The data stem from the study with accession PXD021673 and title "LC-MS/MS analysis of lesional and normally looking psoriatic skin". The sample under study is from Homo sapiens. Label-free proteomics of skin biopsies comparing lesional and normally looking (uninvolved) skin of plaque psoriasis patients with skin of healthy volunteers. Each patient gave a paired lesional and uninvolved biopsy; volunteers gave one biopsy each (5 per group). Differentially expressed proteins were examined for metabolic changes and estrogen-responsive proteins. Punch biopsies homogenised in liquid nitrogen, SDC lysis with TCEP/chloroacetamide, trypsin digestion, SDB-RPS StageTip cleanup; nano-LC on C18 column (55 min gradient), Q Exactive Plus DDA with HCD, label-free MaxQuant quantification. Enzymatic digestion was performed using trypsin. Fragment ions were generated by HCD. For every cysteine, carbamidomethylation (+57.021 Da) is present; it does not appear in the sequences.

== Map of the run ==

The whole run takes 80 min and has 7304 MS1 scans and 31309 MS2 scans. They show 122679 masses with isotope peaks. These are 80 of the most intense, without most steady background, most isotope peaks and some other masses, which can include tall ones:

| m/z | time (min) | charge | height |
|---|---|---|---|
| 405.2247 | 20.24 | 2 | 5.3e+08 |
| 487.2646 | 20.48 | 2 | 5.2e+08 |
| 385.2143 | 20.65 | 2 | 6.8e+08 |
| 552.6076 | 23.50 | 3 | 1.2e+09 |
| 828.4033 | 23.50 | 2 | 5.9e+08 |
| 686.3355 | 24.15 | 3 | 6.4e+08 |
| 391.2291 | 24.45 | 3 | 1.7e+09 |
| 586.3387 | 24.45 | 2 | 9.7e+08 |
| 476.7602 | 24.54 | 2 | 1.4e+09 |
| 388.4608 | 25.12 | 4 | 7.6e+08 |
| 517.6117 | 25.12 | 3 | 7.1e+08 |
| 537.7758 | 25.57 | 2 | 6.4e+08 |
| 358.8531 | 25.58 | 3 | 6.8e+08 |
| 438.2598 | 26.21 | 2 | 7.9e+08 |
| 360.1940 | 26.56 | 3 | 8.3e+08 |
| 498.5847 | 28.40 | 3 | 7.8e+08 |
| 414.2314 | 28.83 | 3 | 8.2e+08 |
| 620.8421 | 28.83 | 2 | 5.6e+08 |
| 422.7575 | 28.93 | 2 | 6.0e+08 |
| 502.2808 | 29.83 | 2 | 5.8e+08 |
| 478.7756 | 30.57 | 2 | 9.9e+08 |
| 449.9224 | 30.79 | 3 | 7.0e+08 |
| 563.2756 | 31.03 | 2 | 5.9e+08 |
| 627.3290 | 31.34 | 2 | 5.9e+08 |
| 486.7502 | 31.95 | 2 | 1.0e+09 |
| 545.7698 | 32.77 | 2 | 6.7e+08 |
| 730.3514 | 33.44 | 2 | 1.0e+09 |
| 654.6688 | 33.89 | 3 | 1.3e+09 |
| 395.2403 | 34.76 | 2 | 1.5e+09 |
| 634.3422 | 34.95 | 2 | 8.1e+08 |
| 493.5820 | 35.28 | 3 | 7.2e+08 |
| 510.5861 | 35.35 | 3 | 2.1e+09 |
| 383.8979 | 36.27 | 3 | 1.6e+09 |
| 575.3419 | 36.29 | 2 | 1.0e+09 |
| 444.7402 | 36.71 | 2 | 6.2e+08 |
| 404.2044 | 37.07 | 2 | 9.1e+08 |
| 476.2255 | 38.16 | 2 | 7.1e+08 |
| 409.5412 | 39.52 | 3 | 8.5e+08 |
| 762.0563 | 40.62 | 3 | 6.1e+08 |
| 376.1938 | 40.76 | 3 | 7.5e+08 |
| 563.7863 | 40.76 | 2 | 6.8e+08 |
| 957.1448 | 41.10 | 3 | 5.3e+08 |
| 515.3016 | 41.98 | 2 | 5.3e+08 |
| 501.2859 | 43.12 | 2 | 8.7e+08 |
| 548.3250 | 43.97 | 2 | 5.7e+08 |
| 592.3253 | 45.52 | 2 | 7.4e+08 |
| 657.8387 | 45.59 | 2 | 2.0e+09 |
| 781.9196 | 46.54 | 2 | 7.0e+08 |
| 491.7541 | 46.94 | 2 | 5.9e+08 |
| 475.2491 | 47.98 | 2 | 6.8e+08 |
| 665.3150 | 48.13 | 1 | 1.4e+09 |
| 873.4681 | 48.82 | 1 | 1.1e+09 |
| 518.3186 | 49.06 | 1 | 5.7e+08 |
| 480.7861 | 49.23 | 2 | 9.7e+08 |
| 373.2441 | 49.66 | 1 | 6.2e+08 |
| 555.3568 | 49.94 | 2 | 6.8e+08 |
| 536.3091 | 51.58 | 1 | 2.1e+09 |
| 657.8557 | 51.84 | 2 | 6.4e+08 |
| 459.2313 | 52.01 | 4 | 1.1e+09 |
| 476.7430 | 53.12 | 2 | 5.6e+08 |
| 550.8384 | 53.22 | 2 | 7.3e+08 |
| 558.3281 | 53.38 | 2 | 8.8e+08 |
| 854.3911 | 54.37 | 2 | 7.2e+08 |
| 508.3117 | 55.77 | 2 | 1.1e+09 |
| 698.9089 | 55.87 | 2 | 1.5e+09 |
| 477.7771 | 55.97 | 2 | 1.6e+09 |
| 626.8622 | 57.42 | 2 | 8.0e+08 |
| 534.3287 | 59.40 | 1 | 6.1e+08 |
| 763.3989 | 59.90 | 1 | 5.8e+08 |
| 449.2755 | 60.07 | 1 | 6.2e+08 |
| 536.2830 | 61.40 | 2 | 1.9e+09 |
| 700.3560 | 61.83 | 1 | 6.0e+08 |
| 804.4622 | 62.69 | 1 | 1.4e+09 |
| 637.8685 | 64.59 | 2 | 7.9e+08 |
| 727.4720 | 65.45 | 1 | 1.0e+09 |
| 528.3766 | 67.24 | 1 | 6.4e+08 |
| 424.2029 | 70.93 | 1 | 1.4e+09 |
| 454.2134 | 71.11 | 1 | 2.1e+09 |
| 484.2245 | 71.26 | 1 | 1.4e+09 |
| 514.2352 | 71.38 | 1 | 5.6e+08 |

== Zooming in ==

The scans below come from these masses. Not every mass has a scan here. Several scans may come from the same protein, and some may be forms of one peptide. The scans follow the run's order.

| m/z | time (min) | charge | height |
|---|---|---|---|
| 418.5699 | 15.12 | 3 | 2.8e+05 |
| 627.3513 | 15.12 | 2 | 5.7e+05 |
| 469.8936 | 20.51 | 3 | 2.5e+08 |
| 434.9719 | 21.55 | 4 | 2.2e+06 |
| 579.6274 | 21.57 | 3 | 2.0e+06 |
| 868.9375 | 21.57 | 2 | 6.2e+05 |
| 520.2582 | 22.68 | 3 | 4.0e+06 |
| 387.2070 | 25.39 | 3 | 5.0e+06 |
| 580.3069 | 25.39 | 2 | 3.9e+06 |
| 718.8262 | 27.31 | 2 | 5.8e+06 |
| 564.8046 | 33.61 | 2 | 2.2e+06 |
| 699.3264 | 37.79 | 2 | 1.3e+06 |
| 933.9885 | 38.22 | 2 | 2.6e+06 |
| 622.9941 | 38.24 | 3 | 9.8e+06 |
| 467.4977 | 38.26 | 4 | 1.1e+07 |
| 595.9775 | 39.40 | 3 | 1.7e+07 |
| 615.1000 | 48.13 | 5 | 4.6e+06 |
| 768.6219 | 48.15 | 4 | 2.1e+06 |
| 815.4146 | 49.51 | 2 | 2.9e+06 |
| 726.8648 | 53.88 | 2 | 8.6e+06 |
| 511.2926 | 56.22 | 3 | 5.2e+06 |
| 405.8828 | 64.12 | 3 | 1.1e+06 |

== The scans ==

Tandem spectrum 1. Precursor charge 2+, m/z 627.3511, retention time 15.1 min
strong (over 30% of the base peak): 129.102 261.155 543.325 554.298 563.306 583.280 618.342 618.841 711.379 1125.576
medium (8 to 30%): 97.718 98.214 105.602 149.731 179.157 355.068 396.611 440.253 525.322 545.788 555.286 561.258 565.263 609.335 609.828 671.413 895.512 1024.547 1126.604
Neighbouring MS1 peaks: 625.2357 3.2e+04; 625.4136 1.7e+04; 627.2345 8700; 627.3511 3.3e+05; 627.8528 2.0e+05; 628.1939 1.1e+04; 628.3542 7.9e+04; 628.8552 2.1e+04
Candidate: KTESHKPGKNK
Confidence: very high, 99%
Source protein: Histone H2A type 2-B (H2AC21, Q8IUE6)
Peaks accounted for:
y5	543.33
y10^2	563.31
prec-NH3^2	618.84
y1-H2O	129.10
b6	711.38
prec-H2O^2	618.34
y2	261.16
b10^2	554.30
b5	583.28
y6	671.41
y9	1024.55
b10-NH3^2	545.79
y8	895.51
b5-H2O	565.26
a5	555.29

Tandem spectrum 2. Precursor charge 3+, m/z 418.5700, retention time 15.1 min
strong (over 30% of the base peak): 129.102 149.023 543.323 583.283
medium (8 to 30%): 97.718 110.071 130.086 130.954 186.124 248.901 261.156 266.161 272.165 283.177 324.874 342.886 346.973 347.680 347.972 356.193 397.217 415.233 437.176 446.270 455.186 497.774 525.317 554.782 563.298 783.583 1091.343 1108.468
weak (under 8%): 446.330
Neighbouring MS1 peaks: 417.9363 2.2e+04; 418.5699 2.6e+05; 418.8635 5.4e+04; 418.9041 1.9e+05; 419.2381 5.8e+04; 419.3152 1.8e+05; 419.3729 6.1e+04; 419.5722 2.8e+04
The same neutral mass as scan 1, at another charge and at about the same time. Recurring here: scan 1's b5, y2, y5 and y10^2.
Candidate: KTESHKPGKNK
Confidence: very high, 99%
Source protein: Histone H2A type 2-B (H2AC21, Q8IUE6)
Peaks accounted for:
y1-H2O	129.10
y5	543.32
b5	583.28
y10^2	563.30
y5^2	272.17
b6-NH3^2	347.68
int HK	266.16
immonium H	110.07
int PGKN	397.22
int KPG	283.18
y2	261.16
y1-NH3	130.09
y4	446.27
b6^2	356.19
int TESH	455.19
y10-NH3^2	554.78
int GK	186.12

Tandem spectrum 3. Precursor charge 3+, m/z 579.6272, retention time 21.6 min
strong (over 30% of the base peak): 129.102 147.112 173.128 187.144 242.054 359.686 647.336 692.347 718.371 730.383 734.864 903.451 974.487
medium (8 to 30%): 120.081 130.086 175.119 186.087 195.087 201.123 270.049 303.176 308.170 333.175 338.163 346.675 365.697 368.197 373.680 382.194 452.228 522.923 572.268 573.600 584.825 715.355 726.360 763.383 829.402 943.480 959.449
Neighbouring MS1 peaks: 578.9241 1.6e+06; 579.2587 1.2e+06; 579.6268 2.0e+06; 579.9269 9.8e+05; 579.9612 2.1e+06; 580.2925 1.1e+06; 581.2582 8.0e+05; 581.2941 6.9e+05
Candidate: LGHGVNNAAGQAGKEADK
Confidence: high, 90%
Source protein: a variant or close relative of Suprabasin (SBSN, Q6UWP8)
Peaks accounted for:
y9	903.45
y7	718.37
y1-H2O	129.10
y6	647.34
y10	974.49
y1	147.11
y7^2	359.69
b7	692.35
b8	763.38
y1-NH3	130.09
y16^3	522.92
b8^2	382.19
b8-NH3^2	373.68
b7^2	346.68
b3	308.17
y9^2	452.23
b7-NH3^2	338.16
y15^2	715.36
int NA	186.09
y8-NH3	829.40
y3	333.18
int GH	195.09

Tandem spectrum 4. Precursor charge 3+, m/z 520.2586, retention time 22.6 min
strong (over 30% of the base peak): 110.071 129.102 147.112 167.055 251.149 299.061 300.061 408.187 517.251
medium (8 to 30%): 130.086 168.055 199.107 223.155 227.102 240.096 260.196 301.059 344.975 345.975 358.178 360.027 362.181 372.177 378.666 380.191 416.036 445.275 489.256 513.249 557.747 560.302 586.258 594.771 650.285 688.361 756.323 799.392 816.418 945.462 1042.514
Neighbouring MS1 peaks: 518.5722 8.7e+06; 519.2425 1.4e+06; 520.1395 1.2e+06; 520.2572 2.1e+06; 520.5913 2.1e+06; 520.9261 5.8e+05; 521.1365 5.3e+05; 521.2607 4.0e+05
Candidate: HLEHPEQQDGQLK
Confidence: very high, 99%
Source protein: Involucrin (IVL, P07476)
Peaks accounted for:
immonium H	110.07
b4	517.25
y1-H2O	129.10
y1	147.11
b2	251.15
b3	380.19
y1-NH3	130.09
b3-H2O	362.18
a4	489.26
y4	445.28
y7-NH3	799.39
y9	1042.51
int PE	227.10
b6^2	372.18
y7	816.42
int PE-CO	199.11
y2	260.20
a2	223.16
y8	945.46
y5	560.30
b10^2	586.26
b11^2	650.29
b9^2	557.75
y6	688.36
y9-NH3^2	513.25

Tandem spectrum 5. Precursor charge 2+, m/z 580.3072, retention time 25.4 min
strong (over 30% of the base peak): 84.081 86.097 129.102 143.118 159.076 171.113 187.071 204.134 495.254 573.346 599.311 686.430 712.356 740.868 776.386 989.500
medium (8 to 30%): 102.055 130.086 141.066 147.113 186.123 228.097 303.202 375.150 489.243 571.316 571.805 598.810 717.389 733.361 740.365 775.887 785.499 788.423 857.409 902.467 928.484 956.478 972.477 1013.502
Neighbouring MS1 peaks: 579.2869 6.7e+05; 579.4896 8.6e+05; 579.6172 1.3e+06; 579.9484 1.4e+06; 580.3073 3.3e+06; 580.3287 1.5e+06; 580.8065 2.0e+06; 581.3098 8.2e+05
Candidate: GLSNAEREVGK
Confidence: very high, 99%
Source protein: Suprabasin (SBSN, Q6UWP8)
Peaks accounted for:
a2	143.12
y9^2	495.25
y2	204.13
y9	989.50
y1-H2O	129.10
b2	171.11
immonium K-NH3	84.08
immonium L/I	86.10
y7	788.42
y8	902.47
b9	956.48
y1	147.11
b8	857.41
y6	717.39
a9	928.48
b10	1013.50
y3	303.20
y1-NH3	130.09
y2-H2O	186.12
y9-NH3	972.48
immonium E	102.06
y5-NH3	571.32

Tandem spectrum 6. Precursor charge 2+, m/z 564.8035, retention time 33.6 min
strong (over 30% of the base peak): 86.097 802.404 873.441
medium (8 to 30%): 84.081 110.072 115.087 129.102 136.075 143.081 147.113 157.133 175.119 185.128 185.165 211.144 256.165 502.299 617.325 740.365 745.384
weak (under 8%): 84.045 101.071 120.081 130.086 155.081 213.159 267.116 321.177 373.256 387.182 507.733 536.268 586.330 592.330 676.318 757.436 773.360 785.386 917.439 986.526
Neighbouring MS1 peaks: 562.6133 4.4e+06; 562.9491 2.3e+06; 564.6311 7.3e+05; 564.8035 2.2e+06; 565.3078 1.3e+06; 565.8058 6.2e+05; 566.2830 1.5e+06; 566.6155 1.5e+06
Candidate: AALAGQDEVVR
Confidence: very high, 99%
Source protein: Ankyrin-1 (ANK1, P16157)
Peaks accounted for:
immonium L/I	86.10
y7	802.40
y8	873.44
b3	256.17
b2	143.08
int AL-CO	157.13
y1	175.12
y5	617.33
int AL	185.13
a2	115.09
y6	745.38
y4	502.30
y9	986.53
immonium Q	101.07
immonium E-H2O	84.05
y7-NH3	785.39
y3	373.26

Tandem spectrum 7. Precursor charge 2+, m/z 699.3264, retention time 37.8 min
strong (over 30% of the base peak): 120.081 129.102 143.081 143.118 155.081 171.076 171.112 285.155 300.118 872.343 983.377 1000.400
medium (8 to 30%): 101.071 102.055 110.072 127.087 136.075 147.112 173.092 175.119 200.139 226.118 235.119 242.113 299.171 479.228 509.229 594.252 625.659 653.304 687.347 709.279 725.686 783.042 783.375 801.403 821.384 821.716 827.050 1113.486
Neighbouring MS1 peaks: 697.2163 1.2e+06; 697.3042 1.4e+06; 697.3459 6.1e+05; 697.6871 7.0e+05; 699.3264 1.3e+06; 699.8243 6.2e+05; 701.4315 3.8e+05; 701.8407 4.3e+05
Candidate: VANLQYDDGSGMK
Confidence: high, 90%
Source protein: DNA damage-binding protein 1 (DDB1, Q16531)
Peaks accounted for:
y1-H2O	129.10
y8	872.34
b3	285.16
b2	171.11
a2	143.12
y9-NH3	983.38
y9	1000.40
y7	709.28
y5	479.23
immonium Q	101.07
immonium Y	136.08
y6	594.25
int ANL	299.17
y1	147.11
y10	1113.49

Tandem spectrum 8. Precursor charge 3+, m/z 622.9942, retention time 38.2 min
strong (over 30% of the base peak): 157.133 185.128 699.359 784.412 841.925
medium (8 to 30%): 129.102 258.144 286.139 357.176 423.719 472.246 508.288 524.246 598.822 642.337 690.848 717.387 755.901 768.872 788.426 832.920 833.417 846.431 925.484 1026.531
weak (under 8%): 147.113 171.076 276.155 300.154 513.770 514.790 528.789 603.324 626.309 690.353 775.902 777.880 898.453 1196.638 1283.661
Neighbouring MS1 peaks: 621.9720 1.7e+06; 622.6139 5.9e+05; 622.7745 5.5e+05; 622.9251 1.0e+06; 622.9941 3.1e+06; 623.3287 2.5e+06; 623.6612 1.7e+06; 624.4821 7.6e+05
Candidate: ALDGINSGITHAGREVEK
Confidence: very high, 99%
Source protein: Suprabasin (SBSN, Q6UWP8)
Peaks accounted for:
y16^2	841.93
a2	157.13
y13^2	699.36
y15^2	784.41
b2	185.13
y9	1026.53
y16-NH3^2	833.42
y12^2	642.34
y8	925.48
y7	788.43
y16-H2O^2	832.92
y6	717.39
y14^2	755.90
y1-H2O	129.10
y13-NH3^2	690.85
b4	357.18
y2-H2O	258.14
int LDG	286.14
y11^2	598.82
b3	300.15
y1	147.11
y11	1196.64
y9^2	513.77
y13-H2O^2	690.35
y15-NH3^2	775.90
y2	276.16
y12	1283.66

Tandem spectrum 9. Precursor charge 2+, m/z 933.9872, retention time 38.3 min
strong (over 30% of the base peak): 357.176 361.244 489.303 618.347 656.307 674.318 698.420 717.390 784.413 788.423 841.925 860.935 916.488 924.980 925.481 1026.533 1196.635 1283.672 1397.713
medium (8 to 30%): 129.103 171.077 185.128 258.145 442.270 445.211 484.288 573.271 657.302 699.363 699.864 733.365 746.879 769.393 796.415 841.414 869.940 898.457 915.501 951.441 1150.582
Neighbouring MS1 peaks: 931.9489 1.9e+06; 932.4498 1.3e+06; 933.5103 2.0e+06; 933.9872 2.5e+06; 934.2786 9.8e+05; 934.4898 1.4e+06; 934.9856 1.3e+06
Same neutral mass as scan 8, at another charge and at about the same time. Shared peaks include scan 8's y7, y8, y9, y11, y12, y13^2, y15^2 and y16^2.
Candidate: ALDGINSGITHAGREVEK
Confidence: very high, 99%
Source protein: Suprabasin (SBSN, Q6UWP8)
Peaks accounted for:
y15^2	784.41
y8	925.48
y13	1397.71
y9	1026.53
b17^2	860.94
b4	357.18
y12	1283.67
y7	788.42
y6	717.39
prec-H2O^2	924.98
y11	1196.64
y16^2	841.93
b16^2	796.42
y1-H2O	129.10
y13^2 isotope	699.86
y13^2	699.36
b12	1150.58
y2-H2O	258.15
b2	185.13
b15^2	746.88

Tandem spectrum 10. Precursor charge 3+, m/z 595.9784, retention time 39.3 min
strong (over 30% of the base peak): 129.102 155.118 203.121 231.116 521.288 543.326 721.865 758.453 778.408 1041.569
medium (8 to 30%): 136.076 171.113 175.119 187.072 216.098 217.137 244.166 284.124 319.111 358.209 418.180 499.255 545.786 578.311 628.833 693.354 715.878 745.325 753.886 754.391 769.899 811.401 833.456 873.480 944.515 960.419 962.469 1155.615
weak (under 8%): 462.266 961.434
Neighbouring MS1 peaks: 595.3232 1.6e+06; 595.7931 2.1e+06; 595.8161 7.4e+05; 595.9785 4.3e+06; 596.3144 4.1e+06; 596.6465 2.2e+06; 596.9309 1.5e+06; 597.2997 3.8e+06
Candidate: VMLGETNPADSKPGTIR
Confidence: very high, 99%
Source protein: Nucleoside diphosphate kinase B (NME2, P22392) (or a close relative)
Peaks accounted for:
a2	203.12
y10	1041.57
y5	543.33
y14^2	721.87
b2	231.12
y10^2	521.29
y15^2	778.41
y7	758.45
y8	873.48
y12^2	628.83
y11^2	578.31
y1	175.12
int TN	216.10
y9	944.52
int GE	187.07
y11	1155.62
y15-NH3^2	769.90
int PADSK	499.26
int PAD	284.12
int LG	171.11
y13^2	693.35

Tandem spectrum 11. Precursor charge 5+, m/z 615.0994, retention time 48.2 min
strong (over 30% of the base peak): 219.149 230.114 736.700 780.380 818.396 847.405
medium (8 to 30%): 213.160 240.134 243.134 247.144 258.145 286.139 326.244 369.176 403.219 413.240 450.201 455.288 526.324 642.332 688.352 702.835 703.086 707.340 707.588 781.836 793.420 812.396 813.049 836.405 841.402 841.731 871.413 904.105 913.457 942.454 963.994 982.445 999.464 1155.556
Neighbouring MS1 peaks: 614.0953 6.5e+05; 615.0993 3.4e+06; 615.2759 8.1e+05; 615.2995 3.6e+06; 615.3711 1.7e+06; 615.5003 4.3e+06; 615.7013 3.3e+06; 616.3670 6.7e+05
Candidate: VFN(deam)GLSNMGSHTGKELDKGVQGLNHGMDK
Confidence: moderate, 75%
Other candidates: VFNGLSN(deam)MGSHTGKELDKGVQGLNHGMDK (very low, 15%)
Source protein: Suprabasin (SBSN, Q6UWP8)
Peaks accounted for under the best match:
a2	219.15
y24^3	847.41
y23^3	818.40
y22^3	780.38
y21^3	736.70
y8	871.41
b2	247.14
int KE	258.15
y11	1155.56
int EL	243.13
y12^2	642.33
y4	450.20
y9-NH3	982.45
y17^2	913.46
y9	999.46
y27^3	942.45
y18^2	963.99
y26^3	904.11
int KE-H2O	240.13
b14-H2O^2	707.34
int N(deam)GL	286.14
y15-NH3^2	812.40

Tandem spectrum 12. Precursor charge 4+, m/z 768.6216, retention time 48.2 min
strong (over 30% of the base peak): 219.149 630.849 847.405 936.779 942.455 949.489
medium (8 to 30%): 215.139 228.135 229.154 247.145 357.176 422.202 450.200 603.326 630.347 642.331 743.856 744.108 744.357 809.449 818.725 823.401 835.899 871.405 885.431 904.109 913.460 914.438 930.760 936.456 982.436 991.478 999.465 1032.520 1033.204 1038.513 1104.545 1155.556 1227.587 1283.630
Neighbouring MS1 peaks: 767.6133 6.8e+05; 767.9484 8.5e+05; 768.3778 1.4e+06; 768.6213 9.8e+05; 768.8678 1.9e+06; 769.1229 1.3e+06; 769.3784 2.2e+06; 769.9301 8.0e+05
Candidate: VFN(deam)GLSNMGSHTGKELDKGVQGLNHGMDK
Confidence: low, 60%
Other candidates: VFNGLSN(deam)MGSHTGKELDKGVQGLNHGMDK (very low, 30%)
Source protein: Suprabasin (SBSN, Q6UWP8)
Peaks accounted for under the best match:
a2	219.15
y27^3	942.46
y24^3	847.41
b2	247.15
y11	1155.56
y26^3	904.11
y21^2	1104.55
y8	871.41
y28^3	991.48
y12^2	642.33
y17^2	913.46
y28^4 isotope	744.11
y28^4 2nd isotope	744.36
y9	999.47
y19^2	1032.52
int VQ	228.14
y4	450.20
y12	1283.63
y9-NH3	982.44
y28^4	743.86

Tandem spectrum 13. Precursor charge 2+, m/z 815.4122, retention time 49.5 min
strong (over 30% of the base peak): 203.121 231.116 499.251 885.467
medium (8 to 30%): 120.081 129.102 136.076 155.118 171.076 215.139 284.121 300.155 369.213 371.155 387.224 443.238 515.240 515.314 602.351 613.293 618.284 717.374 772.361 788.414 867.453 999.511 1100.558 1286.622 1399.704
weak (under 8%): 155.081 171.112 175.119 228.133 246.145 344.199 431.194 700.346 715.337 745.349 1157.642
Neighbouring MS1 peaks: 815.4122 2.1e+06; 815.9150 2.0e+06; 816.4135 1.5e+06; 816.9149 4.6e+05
Compared with scan 10, this peptide measures about 156.10 Da lighter. Recurring here: that scan's b2. Moved by the same mass: scan 10's y5 to 387.22 (y4 here), y7 to 602.35 (y6 here), y8 to 717.37 (y7 here), y9 to 788.41 (y8 here), y10 to 885.47 (y9 here).
Candidate: VMLGETNPADSKPGTI
Confidence: very high, 99%
Source protein: Nucleoside diphosphate kinase B (NME2, P22392) (or a close relative)
Peaks accounted for:
y9	885.47
int PADSK	499.25
b2	231.12
a2	203.12
y4	387.22
y6	602.35
y13	1286.62
y10	999.51
y11	1100.56
y7	717.37
int PADS	371.16
y2-H2O	215.14
int LGE	300.16
y14	1399.70
y5	515.31
y9^2	443.24
y4-H2O	369.21
y9-H2O	867.45
y8	788.41
int MLGE	431.19
int PG	155.08
int LG	171.11
b3	344.20
b7	745.35

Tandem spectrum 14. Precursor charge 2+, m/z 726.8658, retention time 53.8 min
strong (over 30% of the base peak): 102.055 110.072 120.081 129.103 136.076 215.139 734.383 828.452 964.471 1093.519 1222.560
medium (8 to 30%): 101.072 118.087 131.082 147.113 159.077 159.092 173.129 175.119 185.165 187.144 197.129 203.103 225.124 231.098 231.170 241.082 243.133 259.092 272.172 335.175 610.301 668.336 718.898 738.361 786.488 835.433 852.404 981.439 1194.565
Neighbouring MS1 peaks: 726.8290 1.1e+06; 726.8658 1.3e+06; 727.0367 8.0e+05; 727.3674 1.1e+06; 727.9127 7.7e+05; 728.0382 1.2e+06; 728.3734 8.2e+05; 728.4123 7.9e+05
Candidate: FRSETITEEELV
Confidence: very high, 99%
Source protein: Carbonyl reductase [NADPH] 1 (CBR1, P16152)
Peaks accounted for:
b10	1222.56
immonium F	120.08
immonium E	102.06
b8	964.47
b9	1093.52
b6	734.38
y2	231.17
b7	835.43
a10	1194.57
y1	118.09

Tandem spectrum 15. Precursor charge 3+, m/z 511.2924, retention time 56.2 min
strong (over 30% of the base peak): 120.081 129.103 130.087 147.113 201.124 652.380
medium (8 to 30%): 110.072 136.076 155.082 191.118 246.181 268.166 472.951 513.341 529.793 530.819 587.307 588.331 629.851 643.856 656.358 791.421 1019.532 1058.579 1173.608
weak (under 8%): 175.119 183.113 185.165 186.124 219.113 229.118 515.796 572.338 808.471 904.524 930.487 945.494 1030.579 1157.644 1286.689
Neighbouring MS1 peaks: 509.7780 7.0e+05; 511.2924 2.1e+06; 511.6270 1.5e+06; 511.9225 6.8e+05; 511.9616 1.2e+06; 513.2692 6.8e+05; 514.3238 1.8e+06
Candidate: DLKDRPFFPGLVK
Confidence: very high, 99%
Source protein: Nucleoside diphosphate kinase B (NME2, P22392) (or a close relative)
Peaks accounted for:
y1-H2O	129.10
immonium F	120.08
a2	201.12
y11^2	652.38
y1	147.11
y1-NH3	130.09
y10^2	588.33
b10^2	587.31
y2	246.18
y5	513.34
b10	1173.61
y12^3	472.95
y9^2	530.82
int PGL	268.17
int PG	155.08
b8	1019.53
b2	229.12
y8	904.52
y10-H2O	1157.64
b11	1286.69

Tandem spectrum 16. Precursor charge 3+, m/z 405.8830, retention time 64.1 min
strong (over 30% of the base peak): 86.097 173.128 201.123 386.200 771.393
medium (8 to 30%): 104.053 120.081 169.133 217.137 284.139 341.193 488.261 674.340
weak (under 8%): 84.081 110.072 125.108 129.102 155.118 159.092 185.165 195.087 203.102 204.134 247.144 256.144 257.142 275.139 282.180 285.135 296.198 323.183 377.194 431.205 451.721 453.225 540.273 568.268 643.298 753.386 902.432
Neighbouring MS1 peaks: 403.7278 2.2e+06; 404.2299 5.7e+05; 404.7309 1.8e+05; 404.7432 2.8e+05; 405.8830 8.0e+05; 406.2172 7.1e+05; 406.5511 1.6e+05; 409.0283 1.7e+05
Candidate: LSLMPWFHGK
Confidence: very high, 99%
Source protein: Megakaryocyte-associated tyrosine-protein kinase (MATK, P42679) (or a close relative)
Peaks accounted for:
immonium L/I	86.10
a2	173.13
y6	771.39
b2	201.12
y6^2	386.20
immonium M	104.05
y3	341.19
y5	674.34
y4	488.26
immonium F	120.08
int PW	284.14
int FH	285.14
immonium K-NH3	84.08
y2	204.13
int PW-CO	256.14
immonium H	110.07
int PWFH	568.27
y7	902.43
b3-H2O	296.20
int PWF	431.21
immonium W	159.09
y1-H2O	129.10
y7^2	451.72
int HG	195.09
y3-H2O	323.18

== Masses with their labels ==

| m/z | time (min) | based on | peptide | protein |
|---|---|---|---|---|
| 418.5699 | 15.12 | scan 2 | KTESHKPGKNK | H2AC21 |
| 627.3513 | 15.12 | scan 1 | KTESHKPGKNK | H2AC21 |
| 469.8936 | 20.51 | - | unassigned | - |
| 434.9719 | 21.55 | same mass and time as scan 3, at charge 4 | LGHGVNNAAGQAGKEADK | a variant or close relative of SBSN |
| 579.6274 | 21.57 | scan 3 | LGHGVNNAAGQAGKEADK | a variant or close relative of SBSN |
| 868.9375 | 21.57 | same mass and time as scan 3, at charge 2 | LGHGVNNAAGQAGKEADK | a variant or close relative of SBSN |
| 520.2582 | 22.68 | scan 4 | HLEHPEQQDGQLK | IVL |
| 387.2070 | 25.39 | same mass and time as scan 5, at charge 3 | GLSNAEREVGK | SBSN |
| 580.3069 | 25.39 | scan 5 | GLSNAEREVGK | SBSN |
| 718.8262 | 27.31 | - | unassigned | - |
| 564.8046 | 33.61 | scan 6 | AALAGQDEVVR | ANK1 |
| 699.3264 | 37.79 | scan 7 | VANLQYDDGSGMK | DDB1 |
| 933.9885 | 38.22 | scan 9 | ALDGINSGITHAGREVEK | SBSN |
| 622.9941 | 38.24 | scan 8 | ALDGINSGITHAGREVEK | SBSN |
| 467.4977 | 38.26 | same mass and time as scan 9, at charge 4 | ALDGINSGITHAGREVEK | SBSN |
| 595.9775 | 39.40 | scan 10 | VMLGETNPADSKPGTIR | NME2 (or a close relative) |
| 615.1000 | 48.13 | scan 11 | VFN(deam)GLSNMGSHTGKELDKGVQGLNHGMDK (uncertain) | SBSN |
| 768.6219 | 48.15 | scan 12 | VFN(deam)GLSNMGSHTGKELDKGVQGLNHGMDK (site uncertain) | SBSN |
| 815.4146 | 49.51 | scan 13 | VMLGETNPADSKPGTI | NME2 (or a close relative) |
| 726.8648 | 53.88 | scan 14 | FRSETITEEELV | CBR1 |
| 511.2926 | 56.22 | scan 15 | DLKDRPFFPGLVK | NME2 (or a close relative) |
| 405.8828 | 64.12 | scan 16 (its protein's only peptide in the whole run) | LSLMPWFHGK | MATK (or a close relative) (rests on one peptide) |

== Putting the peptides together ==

- Scans 3, 5, 8, 9, 11 and 12: 4 peptides of Suprabasin (SBSN, Q6UWP8) or of its close relatives.
- Scans 10, 13 and 15: 3 peptides of Nucleoside diphosphate kinase B (NME2, P22392). These scans cover residues 54-66 and 89-105 of its 152 residues. Each could also come from a close relative.